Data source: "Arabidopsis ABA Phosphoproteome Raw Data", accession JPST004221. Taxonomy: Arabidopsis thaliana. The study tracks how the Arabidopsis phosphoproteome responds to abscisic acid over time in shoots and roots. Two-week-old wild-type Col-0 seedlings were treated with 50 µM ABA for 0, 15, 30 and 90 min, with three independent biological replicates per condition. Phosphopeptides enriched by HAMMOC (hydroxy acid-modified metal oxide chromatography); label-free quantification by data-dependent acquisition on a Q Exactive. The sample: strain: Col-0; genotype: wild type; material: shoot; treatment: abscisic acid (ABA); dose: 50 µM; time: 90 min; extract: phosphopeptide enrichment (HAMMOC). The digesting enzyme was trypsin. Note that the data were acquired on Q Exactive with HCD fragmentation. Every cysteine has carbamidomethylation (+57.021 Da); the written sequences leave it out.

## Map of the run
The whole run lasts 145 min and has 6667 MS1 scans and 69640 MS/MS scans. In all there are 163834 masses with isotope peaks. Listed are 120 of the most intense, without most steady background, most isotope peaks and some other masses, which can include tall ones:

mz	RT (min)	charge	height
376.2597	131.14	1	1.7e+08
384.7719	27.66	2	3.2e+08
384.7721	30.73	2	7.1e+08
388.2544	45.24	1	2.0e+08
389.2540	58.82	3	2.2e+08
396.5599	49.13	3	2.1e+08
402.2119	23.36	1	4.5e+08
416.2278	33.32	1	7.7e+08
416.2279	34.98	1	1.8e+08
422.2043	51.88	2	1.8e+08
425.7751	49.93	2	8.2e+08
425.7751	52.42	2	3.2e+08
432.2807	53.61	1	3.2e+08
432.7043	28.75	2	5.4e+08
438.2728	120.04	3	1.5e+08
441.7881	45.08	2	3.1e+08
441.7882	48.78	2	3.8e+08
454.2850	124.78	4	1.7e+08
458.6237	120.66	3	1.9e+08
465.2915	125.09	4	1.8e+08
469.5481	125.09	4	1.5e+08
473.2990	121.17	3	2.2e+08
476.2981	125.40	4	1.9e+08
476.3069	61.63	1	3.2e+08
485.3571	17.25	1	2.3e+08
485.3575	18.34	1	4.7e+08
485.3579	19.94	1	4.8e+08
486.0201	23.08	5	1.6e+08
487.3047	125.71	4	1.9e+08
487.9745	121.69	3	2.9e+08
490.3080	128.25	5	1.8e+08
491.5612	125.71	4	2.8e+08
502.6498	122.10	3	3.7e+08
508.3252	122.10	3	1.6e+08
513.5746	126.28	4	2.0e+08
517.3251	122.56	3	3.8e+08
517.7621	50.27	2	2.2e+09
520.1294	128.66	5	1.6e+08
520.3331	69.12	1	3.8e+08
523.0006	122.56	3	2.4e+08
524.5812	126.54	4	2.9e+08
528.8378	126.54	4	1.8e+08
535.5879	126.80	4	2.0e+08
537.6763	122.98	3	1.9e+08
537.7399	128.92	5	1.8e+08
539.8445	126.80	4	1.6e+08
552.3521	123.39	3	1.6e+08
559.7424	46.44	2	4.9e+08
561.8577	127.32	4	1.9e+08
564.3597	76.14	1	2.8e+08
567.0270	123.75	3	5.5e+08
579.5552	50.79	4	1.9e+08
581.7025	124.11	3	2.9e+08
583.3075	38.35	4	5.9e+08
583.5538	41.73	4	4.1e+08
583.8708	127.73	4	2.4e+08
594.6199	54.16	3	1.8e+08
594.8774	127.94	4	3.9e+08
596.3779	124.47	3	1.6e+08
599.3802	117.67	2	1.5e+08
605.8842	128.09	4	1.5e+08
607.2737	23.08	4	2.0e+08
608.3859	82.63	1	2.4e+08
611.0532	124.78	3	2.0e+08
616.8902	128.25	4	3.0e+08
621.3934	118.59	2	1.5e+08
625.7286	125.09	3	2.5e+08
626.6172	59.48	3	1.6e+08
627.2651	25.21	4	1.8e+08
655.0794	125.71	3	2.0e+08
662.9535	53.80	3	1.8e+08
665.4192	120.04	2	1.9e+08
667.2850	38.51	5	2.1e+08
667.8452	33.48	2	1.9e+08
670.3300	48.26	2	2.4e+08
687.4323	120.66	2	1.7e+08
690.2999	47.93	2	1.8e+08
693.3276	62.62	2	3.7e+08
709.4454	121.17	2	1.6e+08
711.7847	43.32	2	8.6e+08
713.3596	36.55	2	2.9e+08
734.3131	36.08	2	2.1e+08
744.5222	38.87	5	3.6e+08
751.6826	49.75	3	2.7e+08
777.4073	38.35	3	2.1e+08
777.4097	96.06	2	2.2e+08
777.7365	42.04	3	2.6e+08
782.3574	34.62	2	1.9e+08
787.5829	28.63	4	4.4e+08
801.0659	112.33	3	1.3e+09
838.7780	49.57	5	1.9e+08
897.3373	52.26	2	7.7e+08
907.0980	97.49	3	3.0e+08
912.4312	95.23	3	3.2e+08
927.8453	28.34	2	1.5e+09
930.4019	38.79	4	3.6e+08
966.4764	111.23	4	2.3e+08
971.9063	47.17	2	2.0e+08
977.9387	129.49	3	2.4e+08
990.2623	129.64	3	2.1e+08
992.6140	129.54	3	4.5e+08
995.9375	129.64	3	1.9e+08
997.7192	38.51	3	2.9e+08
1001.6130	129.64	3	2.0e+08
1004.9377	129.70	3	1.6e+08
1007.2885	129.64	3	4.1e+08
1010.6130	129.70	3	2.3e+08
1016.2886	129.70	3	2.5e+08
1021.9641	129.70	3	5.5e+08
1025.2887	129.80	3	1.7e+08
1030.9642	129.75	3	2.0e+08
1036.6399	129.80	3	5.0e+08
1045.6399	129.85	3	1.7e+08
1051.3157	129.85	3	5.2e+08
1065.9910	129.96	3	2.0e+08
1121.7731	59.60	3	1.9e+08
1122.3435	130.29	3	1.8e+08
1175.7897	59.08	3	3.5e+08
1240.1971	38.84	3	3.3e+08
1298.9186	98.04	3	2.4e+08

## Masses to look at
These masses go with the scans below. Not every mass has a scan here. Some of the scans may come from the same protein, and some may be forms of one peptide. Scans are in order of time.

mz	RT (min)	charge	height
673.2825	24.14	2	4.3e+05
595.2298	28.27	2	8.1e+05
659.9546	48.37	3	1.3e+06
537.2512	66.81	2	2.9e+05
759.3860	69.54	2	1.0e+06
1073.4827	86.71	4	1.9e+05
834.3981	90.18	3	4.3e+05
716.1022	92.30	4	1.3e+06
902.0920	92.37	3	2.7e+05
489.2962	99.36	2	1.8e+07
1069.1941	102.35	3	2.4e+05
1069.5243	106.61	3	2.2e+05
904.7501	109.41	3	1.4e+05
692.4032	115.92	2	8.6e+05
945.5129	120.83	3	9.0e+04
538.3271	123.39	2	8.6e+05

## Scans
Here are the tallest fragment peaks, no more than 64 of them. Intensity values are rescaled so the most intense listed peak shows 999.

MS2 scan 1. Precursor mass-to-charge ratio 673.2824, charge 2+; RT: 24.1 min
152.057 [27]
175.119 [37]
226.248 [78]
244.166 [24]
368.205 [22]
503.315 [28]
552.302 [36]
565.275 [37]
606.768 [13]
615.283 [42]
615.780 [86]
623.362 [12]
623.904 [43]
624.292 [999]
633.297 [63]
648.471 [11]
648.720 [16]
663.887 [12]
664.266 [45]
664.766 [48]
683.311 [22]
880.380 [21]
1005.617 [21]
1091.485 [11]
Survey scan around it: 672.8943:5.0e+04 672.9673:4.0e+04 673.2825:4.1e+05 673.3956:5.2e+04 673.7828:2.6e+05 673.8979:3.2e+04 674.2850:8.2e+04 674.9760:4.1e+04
Peak identities:
  175.119 y1 +R
  565.275 y4 +NFE
  880.380 y7 +AED
  1091.485 y10-H3PO4
  368.205 b4-H3PO4
  683.311 b7-H3PO4
  624.292 prec-H3PO4^2
  664.266 prec-H2O^2
  664.766 prec-NH3^2
Ranked matches: {"RAAS[+79.9663]AEDNFER": 0.90}

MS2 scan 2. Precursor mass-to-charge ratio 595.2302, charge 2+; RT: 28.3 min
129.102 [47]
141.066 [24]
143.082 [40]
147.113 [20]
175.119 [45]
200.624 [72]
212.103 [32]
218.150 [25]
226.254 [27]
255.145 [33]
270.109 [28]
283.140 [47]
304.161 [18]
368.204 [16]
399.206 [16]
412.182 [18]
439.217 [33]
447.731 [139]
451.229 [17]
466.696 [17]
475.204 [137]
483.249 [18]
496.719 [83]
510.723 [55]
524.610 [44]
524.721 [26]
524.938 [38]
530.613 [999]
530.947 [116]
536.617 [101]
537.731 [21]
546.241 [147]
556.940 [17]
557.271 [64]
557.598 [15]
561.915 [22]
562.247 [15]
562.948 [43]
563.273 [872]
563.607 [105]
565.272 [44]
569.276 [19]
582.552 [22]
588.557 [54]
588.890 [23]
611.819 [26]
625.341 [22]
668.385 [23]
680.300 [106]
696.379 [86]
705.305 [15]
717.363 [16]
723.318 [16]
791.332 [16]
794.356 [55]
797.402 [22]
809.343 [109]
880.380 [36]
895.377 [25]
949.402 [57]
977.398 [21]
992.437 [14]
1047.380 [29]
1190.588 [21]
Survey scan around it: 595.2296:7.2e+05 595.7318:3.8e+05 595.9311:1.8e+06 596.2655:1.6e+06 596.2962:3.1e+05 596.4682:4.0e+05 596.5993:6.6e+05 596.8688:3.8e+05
Relative to scan 1, this peptide measures about 156.10 Da lighter. The peaks in common include scan 1's y1, y4 and y7.
Peak identities:
  175.119 y1 +R
  304.161 y2 +E
  451.229 y3 +F
  565.272 y4 +N
  680.300 y5 +D
  809.343 y6 +E
  880.380 y7 +A
  1047.380 y8 +S[+79.9663]
  143.082 b2 +AA
  791.332 y6-H2O
  949.402 y8-H3PO4
  475.204 y8-H3PO4^2
  510.723 y9-H3PO4^2
  212.103 b3-H3PO4
  283.140 b4-H3PO4
  412.182 b5-H3PO4
  546.241 prec-H3PO4^2
Ranked matches: {"AAS[+79.9663]AEDNFER": 0.99}

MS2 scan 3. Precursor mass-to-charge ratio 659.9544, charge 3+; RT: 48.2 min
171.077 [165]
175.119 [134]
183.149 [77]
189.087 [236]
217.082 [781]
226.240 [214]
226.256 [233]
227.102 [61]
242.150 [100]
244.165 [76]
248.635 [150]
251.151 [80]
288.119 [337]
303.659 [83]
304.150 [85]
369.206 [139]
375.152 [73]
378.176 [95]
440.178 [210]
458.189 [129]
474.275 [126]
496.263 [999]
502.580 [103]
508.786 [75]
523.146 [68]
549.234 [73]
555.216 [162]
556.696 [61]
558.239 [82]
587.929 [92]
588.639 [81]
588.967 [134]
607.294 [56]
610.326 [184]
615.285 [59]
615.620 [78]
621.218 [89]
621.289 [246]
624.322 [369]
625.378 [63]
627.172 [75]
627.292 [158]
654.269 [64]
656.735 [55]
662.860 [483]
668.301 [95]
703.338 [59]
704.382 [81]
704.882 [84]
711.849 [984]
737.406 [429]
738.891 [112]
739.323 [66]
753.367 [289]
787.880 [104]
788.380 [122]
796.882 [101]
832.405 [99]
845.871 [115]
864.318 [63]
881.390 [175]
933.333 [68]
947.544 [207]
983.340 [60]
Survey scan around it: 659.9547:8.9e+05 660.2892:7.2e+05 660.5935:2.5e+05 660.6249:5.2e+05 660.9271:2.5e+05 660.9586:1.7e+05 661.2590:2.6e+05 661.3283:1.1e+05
Peak identities:
  175.119 y1 +R
  496.263 y4 +PSH
  248.635 y4^2
  624.322 y5 +Q
  737.406 y6 +L
  369.206 y6^2
  947.544 y8 +PI
  474.275 y8^2
  711.849 y12^2
  845.871 y14^2 +ST[+79.9663]
  881.390 y15^2 +A
  587.929 y15^3
  217.082 b2 +TD
  288.119 b3 +A
  375.152 b4 +S
  864.318 b8
  607.294 y5-NH3
  303.659 y5-H2O^2
  304.150 y5-NH3^2
  508.786 y9-H3PO4^2
  662.860 y12-H3PO4^2
  703.338 y12-NH3^2
  753.367 y13-H3PO4^2
  796.882 y14-H3PO4^2
  832.405 y15-H3PO4^2
  458.189 b5-H3PO4
  933.333 b9-H3PO4
  189.087 a2
  627.292 prec-H3PO4^3
  242.150 int LQ
Ranked matches: {"TDAST[+79.9663]PPNS[+79.9663]PILQPSHR": 0.99}

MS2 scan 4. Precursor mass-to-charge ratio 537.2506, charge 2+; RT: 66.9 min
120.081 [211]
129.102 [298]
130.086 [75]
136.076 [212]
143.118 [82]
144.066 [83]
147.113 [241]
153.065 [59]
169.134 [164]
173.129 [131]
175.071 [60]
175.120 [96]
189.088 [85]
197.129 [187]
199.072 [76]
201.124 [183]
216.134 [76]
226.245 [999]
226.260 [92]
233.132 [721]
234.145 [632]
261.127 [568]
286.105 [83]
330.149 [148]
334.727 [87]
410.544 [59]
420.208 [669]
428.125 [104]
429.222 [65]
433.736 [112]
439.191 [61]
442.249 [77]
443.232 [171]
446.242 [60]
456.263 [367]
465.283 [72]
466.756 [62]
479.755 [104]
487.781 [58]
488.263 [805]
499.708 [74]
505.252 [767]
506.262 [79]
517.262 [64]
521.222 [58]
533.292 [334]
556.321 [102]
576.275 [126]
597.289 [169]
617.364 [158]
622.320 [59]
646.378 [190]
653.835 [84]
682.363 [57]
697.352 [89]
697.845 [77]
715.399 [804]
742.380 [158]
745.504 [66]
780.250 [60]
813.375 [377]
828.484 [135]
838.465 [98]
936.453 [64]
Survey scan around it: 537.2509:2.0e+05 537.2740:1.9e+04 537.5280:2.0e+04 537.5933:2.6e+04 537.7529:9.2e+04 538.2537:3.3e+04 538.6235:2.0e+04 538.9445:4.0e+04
Peak identities:
  147.113 y1 +K
  234.145 y2 +S
  420.208 y4 +GE
  533.292 y5 +L
  646.378 y6 +L
  813.375 y7 +S[+79.9663]
  261.127 b2 +M[+15.9949]L
  428.125 b3 +S[+79.9663]
  129.102 y1-H2O
  130.086 y1-NH3
  216.134 y2-H2O
  715.399 y7-H3PO4
  828.484 y8-H3PO4
  197.129 b2-CH4SO
  330.149 b3-H3PO4
  443.232 b4-H3PO4
  556.321 b5-H3PO4
  742.380 b7-H3PO4
  233.132 a2
  488.263 prec-H3PO4^2
  505.252 prec-CH4SO^2
Ranked matches: {"M[+15.9949]LS[+79.9663]LLGESK": 0.99}

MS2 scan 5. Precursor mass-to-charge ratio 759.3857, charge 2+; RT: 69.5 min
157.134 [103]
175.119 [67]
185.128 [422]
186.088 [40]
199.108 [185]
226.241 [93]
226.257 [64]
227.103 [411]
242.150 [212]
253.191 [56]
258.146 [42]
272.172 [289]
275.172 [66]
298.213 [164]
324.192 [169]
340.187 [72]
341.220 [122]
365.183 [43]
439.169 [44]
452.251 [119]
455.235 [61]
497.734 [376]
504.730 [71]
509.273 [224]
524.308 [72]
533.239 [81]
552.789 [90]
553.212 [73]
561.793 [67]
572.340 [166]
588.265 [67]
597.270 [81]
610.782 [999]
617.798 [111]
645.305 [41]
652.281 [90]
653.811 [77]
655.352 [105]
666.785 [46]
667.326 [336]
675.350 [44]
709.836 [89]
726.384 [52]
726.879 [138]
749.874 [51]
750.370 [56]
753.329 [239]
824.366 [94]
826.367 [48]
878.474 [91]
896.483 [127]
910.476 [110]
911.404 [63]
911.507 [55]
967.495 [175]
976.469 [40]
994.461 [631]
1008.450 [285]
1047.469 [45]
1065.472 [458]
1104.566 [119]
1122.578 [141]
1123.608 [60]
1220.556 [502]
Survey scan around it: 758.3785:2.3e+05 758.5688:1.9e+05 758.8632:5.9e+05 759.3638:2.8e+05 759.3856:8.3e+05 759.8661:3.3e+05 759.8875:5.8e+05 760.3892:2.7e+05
Peak identities:
  275.172 y2 +QK
  572.340 y5 +PTV
  826.367 y7 +SS[+79.9663]
  994.461 y9 +PA
  497.734 y9^2
  1220.556 y11 +PE
  610.782 y11^2
  667.326 y12^2 +L
  185.128 b2 +LA
  298.213 b3 +L
  524.308 b5 +PE
  258.146 y2-NH3
  896.483 y9-H3PO4
  1122.578 y11-H3PO4
  561.793 y11-H3PO4^2
  157.134 a2
  199.108 int PT
  227.103 int PE
  340.187 int LPE
Ranked matches: {"LALPEPASS[+79.9663]PTVQK": 0.65, "LALPEPAS[+79.9663]SPTVQK": 0.20}
Positional isomers that this scan does not fully resolve.

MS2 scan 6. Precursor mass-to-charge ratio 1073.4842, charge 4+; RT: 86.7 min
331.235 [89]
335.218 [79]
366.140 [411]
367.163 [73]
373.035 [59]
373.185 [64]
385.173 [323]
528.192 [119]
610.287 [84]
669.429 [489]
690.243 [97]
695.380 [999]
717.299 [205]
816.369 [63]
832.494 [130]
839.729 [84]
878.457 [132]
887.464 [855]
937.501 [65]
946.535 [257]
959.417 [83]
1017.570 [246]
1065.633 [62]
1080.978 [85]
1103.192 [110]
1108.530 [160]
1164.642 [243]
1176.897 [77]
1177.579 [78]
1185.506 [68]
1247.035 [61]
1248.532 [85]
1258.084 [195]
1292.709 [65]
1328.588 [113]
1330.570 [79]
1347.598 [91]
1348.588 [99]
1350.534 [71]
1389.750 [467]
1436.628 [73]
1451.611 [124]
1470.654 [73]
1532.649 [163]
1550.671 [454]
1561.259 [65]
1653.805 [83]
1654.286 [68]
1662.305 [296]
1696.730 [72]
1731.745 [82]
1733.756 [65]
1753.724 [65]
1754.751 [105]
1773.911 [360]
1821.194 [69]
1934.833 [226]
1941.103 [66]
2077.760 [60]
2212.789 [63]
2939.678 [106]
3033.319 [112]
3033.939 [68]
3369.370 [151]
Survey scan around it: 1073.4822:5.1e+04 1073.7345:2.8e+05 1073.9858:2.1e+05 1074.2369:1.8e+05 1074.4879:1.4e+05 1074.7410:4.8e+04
Peak identities: no ion series assigned
Ranked matches: not identified

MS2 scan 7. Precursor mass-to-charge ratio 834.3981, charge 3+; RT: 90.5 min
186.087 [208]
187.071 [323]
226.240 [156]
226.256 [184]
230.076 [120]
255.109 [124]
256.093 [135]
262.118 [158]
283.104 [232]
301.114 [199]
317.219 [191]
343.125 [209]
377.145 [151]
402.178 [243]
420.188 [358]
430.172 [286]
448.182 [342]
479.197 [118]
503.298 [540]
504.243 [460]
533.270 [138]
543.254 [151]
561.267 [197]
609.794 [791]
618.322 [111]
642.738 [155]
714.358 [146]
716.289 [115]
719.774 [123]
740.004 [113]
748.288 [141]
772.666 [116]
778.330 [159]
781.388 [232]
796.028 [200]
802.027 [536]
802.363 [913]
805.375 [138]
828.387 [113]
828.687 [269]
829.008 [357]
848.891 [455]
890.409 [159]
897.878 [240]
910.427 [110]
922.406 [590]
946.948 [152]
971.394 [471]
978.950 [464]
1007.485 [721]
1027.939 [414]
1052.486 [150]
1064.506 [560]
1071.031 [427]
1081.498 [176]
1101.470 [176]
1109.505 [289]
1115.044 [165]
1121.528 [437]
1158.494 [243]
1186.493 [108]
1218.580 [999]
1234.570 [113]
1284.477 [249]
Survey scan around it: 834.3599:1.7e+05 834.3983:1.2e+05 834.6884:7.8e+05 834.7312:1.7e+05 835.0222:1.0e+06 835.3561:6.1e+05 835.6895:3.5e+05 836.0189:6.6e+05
Peak identities:
  778.330 y7
  1071.031 y20^2
  256.093 b3-H2O
  343.125 b4-H2O
  828.387 prec-H2O^3
Ranked matches: {"DGTSPSLLIHYAGPLSNN[+0.9840]GDSQEK": 0.30}

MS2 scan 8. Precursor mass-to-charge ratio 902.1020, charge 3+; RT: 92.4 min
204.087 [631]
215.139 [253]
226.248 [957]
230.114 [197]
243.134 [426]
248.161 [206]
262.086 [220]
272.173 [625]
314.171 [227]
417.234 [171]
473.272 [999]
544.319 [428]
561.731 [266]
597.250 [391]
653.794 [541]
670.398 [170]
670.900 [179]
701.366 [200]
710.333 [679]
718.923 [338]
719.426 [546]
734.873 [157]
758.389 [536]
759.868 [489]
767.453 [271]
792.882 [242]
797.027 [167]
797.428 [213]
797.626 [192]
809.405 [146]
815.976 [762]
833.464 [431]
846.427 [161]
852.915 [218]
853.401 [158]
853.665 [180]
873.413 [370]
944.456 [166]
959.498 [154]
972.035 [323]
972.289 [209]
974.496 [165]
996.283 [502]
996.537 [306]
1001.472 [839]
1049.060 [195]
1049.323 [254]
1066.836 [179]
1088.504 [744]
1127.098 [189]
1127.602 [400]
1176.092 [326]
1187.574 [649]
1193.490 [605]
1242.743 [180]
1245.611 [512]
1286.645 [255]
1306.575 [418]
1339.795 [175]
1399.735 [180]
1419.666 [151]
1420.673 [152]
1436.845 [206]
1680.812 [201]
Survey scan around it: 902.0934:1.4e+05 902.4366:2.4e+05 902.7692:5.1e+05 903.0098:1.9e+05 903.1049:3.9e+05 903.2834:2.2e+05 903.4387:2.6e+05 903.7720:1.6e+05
Peak identities:
  248.161 y2 +TK
  473.272 y4 +PQ
  701.366 y6 +PM
  758.389 y7 +G
  873.413 y8 +D
  262.086 b2 +NM[+15.9949]
Ranked matches: {"NM[+15.9949]ITGAAQ[+0.9840]MDGGILVVSGPDGPMPQTK isolated at M+2": 0.40, "NM[+15.9949]ITGAAQMDGGILVVSGPDGPMPQTK isolated at M+3": 0.10, "N[+0.9840]M[+15.9949]ITGAAQMDGGILVVSGPDGPMPQTK isolated at M+2": 0.05}
Deamidation and a 13C precursor both add about 1 Da.

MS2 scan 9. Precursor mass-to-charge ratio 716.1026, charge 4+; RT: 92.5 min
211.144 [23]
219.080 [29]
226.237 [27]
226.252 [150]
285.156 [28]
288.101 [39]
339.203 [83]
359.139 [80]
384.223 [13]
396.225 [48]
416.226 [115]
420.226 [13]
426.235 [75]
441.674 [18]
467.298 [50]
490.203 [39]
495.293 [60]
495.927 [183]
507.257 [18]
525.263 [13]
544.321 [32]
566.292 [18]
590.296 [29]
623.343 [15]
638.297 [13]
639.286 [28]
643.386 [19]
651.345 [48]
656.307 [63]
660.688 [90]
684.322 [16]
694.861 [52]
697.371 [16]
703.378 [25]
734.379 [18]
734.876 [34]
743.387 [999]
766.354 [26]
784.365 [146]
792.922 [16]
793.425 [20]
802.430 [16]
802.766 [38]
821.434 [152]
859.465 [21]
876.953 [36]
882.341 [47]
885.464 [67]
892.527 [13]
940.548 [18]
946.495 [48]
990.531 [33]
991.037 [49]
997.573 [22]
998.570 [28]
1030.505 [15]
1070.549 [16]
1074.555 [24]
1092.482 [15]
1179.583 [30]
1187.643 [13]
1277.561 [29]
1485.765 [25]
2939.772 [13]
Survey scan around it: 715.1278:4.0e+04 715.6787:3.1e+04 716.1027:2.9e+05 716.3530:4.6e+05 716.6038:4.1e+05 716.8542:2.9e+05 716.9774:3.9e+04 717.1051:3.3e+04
Peak identities:
  416.226 y4
  544.321 y5 +K
  643.386 y6 +V
  859.465 y8 +SE
  946.495 y9 +S
  1074.555 y10 +Q
  1187.643 y11 +L
  651.345 y13^2 +GG
  694.861 y14^2 +S
  1485.765 y15 +P
  743.387 y15^2
  495.927 y15^3
  792.922 y16^2 +V
  821.434 y17^2 +G
  885.464 y18^2 +Q
  990.531 y20^2 +PL
  660.688 y20^3
  703.378 y21^3 +Q
  802.430 y24^3 +PSL
  219.080 b2 +SM
  882.341 b8
  1092.482 b10 +PL
  1277.561 b12 +QG
  734.379 y15-H2O^2
  734.876 y15-NH3^2
  876.953 y18-NH3^2
  288.101 b3-H3PO4
  359.139 b4-H3PO4
  656.307 b7-H3PO4
  784.365 b8-H3PO4
  1179.583 b12-H3PO4
  211.144 int PL
  285.156 int QGV
  339.203 int LQP
  396.225 int PLQG
  426.235 int PSLQ
  495.293 int PLQGV
  793.425 y16^2 isotope
  802.766 y24^3 isotope
  991.037 y20^2 isotope
Ranked matches: {"SMS[+79.9663]APSLQPLQGVPSGGLQSSEVKPSGR": 0.60, "SMSAPS[+79.9663]LQPLQGVPSGGLQSSEVKPSGR": 0.35, "S[+79.9663]MSAPSLQPLQGVPSGGLQSSEVKPSGR": 0.05}
Positional isomers that this scan does not fully resolve.

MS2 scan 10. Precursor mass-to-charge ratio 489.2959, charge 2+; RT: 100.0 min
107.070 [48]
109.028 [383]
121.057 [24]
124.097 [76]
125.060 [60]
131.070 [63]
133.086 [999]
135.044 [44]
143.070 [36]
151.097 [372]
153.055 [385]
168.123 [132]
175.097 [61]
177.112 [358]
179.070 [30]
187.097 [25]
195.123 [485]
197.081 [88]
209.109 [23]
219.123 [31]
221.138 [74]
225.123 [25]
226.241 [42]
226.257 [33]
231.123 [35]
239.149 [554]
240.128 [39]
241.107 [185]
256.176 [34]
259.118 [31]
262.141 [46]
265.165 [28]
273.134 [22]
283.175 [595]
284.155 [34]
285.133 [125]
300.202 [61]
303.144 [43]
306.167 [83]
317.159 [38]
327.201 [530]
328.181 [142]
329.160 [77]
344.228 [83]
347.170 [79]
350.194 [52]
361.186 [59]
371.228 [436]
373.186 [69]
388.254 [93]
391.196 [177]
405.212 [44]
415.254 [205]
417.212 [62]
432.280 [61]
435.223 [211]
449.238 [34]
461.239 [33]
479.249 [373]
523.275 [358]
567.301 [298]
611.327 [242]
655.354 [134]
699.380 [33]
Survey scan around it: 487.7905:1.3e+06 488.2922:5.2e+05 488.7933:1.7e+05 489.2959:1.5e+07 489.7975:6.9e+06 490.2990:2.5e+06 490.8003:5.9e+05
Peak identities: no ion series assigned
Ranked matches: none found

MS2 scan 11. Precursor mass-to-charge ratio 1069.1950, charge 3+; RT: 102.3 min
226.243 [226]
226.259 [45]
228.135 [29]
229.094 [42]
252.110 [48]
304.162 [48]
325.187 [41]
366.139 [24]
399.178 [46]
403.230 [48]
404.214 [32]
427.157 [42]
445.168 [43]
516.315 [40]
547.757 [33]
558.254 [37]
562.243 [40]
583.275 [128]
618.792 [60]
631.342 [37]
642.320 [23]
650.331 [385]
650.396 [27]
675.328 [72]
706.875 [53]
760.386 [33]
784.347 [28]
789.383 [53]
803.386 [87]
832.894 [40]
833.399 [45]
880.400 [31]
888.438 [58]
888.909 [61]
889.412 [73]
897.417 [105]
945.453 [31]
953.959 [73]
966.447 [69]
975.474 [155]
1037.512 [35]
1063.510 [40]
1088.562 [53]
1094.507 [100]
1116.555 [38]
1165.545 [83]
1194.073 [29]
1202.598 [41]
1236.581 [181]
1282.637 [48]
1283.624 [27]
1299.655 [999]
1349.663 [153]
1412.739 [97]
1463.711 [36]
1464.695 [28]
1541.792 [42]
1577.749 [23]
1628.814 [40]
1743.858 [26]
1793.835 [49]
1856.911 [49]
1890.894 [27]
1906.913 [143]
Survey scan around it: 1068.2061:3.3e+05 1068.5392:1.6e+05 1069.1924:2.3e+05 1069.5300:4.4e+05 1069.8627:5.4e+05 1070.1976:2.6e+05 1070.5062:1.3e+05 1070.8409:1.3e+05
Peak identities:
  304.162 y2 +ER
  403.230 y3 +V
  516.315 y4 +I
  631.342 y5 +D
  760.386 y6 +E
  888.438 y7 +Q
  975.474 y8 +S
  1088.562 y9 +L
  1202.598 y10 +N
  1299.655 y11 +P
  650.331 y11^2
  1412.739 y12 +I
  706.875 y12^2
  1541.792 y13 +E
  1628.814 y14 +S
  1856.911 y16 +NN
  252.110 b2 +NH
  399.178 b3 +F
  562.243 b4 +Y
  675.328 b5 +L
  803.386 b7 +GA
  966.447 b8 +Y
  1094.507 b9 +Q
  547.757 b9^2
  1165.545 b10 +A
  583.275 b10^2
  1236.581 b11 +A
  618.792 b11^2
  1349.663 b12 +I
  1463.711 b13 +N
  1577.749 b14 +N
  789.383 b14^2
  832.894 b15^2 +S
  1793.835 b16 +E
  897.417 b16^2
  1906.913 b17 +I
  953.959 b17^2
  1282.637 y11-NH3
  888.909 b16-NH3^2
  945.453 b17-NH3^2
  1063.510 prec-NH3^3
  228.135 int IN
  229.094 int NN
  325.187 int IPN
  445.168 int NNSE
  833.399 b15^2 isotope
  889.412 b16-NH3^2 isotope
Ranked matches: {"NHFYLGAYQAAINNSEIPNLSQEDIVER": 0.99}

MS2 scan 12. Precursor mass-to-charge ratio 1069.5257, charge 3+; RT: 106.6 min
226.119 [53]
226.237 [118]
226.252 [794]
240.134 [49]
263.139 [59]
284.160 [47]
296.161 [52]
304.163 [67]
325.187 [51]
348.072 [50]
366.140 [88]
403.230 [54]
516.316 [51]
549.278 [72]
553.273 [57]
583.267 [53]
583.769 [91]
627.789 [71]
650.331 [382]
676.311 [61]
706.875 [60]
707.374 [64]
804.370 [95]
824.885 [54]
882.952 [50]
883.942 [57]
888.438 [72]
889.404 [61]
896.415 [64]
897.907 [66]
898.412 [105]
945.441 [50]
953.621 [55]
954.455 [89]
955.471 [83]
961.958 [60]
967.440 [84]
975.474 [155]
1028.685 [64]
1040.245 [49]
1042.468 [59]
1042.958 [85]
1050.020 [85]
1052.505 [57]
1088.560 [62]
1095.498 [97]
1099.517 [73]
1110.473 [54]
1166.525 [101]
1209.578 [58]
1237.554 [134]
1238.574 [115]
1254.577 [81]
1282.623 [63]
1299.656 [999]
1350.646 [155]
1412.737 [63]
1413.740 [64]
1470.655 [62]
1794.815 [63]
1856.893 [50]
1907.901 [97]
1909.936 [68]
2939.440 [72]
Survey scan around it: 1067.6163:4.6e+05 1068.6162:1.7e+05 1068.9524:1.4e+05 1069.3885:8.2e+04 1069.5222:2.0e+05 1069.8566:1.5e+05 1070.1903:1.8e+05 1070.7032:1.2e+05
Relative to scan 11, the neutral mass is about 0.99 Da heavier. The peaks in common include scan 11's y7, y8, y9, y11, y11^2, y12, y12^2 and y16. Moved by the same mass: that scan's b5 to 676.311, b7 to 804.370, b8 to 967.440, b9 to 1095.498, b10 to 1166.525.
Peak identities:
  304.163 y2 +ER
  403.230 y3 +V
  516.316 y4 +I
  888.438 y7 +QED
  975.474 y8 +S
  1088.560 y9 +L
  1299.656 y11 +PN
  650.331 y11^2
  1412.737 y12 +I
  706.875 y12^2
  1856.893 y16
  676.311 b5
  804.370 b7 +GA
  967.440 b8 +Y
  1095.498 b9 +Q
  1166.525 b10 +A
  583.769 b10^2
  1237.554 b11 +A
  1350.646 b12 +I
  1794.815 b16
  897.907 b16^2
  1907.901 b17 +I
  954.455 b17^2
  1282.623 y11-NH3
  824.885 b15-NH3^2
  889.404 b16-NH3^2
  945.441 b17-H2O^2
  1209.578 a11
  325.187 int IPN
  707.374 y12^2 isotope
  898.412 b16^2 isotope
  1413.740 y12 isotope
Ranked matches: {"N[+0.9840]HFYLGAYQAAINNSEIPNLSQEDIVER": 0.95}

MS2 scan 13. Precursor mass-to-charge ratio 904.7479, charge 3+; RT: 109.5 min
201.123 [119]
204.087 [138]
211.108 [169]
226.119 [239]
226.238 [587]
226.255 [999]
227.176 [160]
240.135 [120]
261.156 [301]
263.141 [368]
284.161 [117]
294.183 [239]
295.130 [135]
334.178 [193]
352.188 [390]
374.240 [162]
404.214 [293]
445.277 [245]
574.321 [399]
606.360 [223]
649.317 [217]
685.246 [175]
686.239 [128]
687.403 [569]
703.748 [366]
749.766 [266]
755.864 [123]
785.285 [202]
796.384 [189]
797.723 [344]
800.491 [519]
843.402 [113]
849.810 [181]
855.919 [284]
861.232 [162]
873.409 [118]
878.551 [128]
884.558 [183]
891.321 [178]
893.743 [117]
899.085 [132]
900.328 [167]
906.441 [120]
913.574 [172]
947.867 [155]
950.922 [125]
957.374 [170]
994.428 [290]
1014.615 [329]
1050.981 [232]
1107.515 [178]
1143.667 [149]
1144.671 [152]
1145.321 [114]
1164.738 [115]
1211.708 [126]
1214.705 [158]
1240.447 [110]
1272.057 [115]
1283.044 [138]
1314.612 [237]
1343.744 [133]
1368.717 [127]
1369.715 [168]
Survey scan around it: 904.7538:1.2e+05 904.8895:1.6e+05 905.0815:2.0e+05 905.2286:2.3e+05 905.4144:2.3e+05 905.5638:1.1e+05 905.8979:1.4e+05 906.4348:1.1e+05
Peak identities:
  261.156 y2 +NK
  374.240 y3 +L
  445.277 y4 +A
  574.321 y5 +E
  687.403 y6 +L
  800.491 y7 +L
  913.574 y8 +L
  1014.615 y9 +T
  1143.667 y10 +E
  1214.705 y11 +A
  1343.744 y12 +E
  1240.447 b10
  685.246 b11^2 +E
  749.766 b12^2 +E
  785.285 b13^2 +A
  849.810 b14^2 +E
  900.328 b15^2 +T
  891.321 b15-H2O^2
  947.867 b16-H2O^2
  1144.671 y10 isotope
Ranked matches: {"AVCCM[+15.9949]HM[+15.9949]GNFEEAETLLLEALNK": 0.99}

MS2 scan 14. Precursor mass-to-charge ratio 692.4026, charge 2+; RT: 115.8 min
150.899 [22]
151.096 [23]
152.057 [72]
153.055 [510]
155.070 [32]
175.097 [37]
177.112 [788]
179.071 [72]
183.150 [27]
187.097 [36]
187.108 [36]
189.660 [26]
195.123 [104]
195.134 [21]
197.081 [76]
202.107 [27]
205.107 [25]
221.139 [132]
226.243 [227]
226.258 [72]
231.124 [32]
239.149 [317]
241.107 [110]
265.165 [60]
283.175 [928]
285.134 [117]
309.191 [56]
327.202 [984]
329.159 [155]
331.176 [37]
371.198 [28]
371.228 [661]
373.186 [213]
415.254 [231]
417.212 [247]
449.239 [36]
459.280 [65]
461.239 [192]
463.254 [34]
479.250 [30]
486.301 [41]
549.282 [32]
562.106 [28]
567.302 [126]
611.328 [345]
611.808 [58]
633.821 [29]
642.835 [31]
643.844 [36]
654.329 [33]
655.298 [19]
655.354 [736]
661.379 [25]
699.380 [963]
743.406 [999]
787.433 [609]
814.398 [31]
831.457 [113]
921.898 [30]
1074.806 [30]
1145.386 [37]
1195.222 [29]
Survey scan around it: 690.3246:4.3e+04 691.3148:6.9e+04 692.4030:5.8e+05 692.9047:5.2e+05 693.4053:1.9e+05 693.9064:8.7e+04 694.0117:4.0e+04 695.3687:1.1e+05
Peak identities: no ion series assigned
Ranked matches: unknown

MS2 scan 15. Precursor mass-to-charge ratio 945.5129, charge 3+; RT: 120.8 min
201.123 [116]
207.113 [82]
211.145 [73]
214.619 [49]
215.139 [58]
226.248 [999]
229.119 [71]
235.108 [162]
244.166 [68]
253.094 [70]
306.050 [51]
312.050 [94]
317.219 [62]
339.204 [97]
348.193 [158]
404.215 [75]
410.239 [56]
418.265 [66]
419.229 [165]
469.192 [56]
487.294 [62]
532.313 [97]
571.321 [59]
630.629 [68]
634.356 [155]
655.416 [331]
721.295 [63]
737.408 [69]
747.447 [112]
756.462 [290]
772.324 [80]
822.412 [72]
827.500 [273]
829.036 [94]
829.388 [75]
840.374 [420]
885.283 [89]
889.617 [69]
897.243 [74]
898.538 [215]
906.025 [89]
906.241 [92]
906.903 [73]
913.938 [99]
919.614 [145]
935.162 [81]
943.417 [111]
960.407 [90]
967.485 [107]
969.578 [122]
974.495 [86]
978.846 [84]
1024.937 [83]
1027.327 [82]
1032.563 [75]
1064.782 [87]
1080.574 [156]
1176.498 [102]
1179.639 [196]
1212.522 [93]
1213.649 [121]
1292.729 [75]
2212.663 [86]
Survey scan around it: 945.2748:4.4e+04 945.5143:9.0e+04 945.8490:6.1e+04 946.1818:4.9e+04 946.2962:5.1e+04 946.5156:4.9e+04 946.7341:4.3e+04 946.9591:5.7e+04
Peak identities:
  317.219 y3 +AVK
  655.416 y6 +PLQ
  756.462 y7 +T
  827.500 y8 +A
  898.538 y9 +A
  969.578 y10 +A
  1213.649 y12 +DE
  235.108 b2 +AY
  348.193 b3 +I
  419.229 b4 +A
  532.313 b5 +L
  967.485 b9
  1080.574 b10 +L
  1179.639 b11 +V
  1292.729 b12 +I
  571.321 b6-H2O
  207.113 a2
  339.204 int PLQ
  410.239 int PLQA
Ranked matches: {"AYIALGSYQLVISEIDEAAATPLQAVK": 0.99}

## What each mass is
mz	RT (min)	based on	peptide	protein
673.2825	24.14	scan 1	RAAS[+79.9663]AEDNFER	At1g30630
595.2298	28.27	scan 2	AAS[+79.9663]AEDNFER	At1g30630
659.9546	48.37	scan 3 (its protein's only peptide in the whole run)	TDAST[+79.9663]PPNS[+79.9663]PILQPSHR	Transmembrane protein (F4ISA8) (rests on one peptide)
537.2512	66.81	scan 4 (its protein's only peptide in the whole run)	M[+15.9949]LS[+79.9663]LLGESK	CML40 (rests on one peptide)
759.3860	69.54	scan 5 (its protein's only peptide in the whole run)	LALPEPASS[+79.9663]PTVQK (site uncertain)	F28O9.70 (rests on one peptide)
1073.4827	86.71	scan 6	unknown	-
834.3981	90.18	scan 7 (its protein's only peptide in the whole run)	DGTSPSLLIHYAGPLSNN[+0.9840]GDSQEK (only a guess)	TRS120, if the peptide is right (rests on one peptide)
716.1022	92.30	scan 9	SMS[+79.9663]APSLQPLQGVPSGGLQSSEVKPSGR (site uncertain)	NIG (A0A178V2M7)
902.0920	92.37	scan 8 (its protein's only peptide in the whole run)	NM[+15.9949]ITGAAQ[+0.9840]MDGGILVVSGPDGPMPQTK isolated at M+2 (only a guess)	TUFA, if the peptide is right (rests on one peptide)
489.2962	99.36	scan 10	probably an ethoxylated polymer, in a series 44.026 Da apart in neutral mass	-
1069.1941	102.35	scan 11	NHFYLGAYQAAINNSEIPNLSQEDIVER	At1g30630
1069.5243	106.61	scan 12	N[+0.9840]HFYLGAYQAAINNSEIPNLSQEDIVER	At1g30630
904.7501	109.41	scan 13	AVCCM[+15.9949]HM[+15.9949]GNFEEAETLLLEALNK	At1g30630
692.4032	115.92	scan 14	unknown	-
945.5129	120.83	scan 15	AYIALGSYQLVISEIDEAAATPLQAVK	At1g30630
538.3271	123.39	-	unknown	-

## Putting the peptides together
- Scans 1, 2, 11, 12, 13 and 15: 5 peptides of Coatomer subunit epsilon-1 (At1g30630, Q9SA78). These scans cover residues 15-42, 49-75, 213-235 and 276-286 of its 292 residues.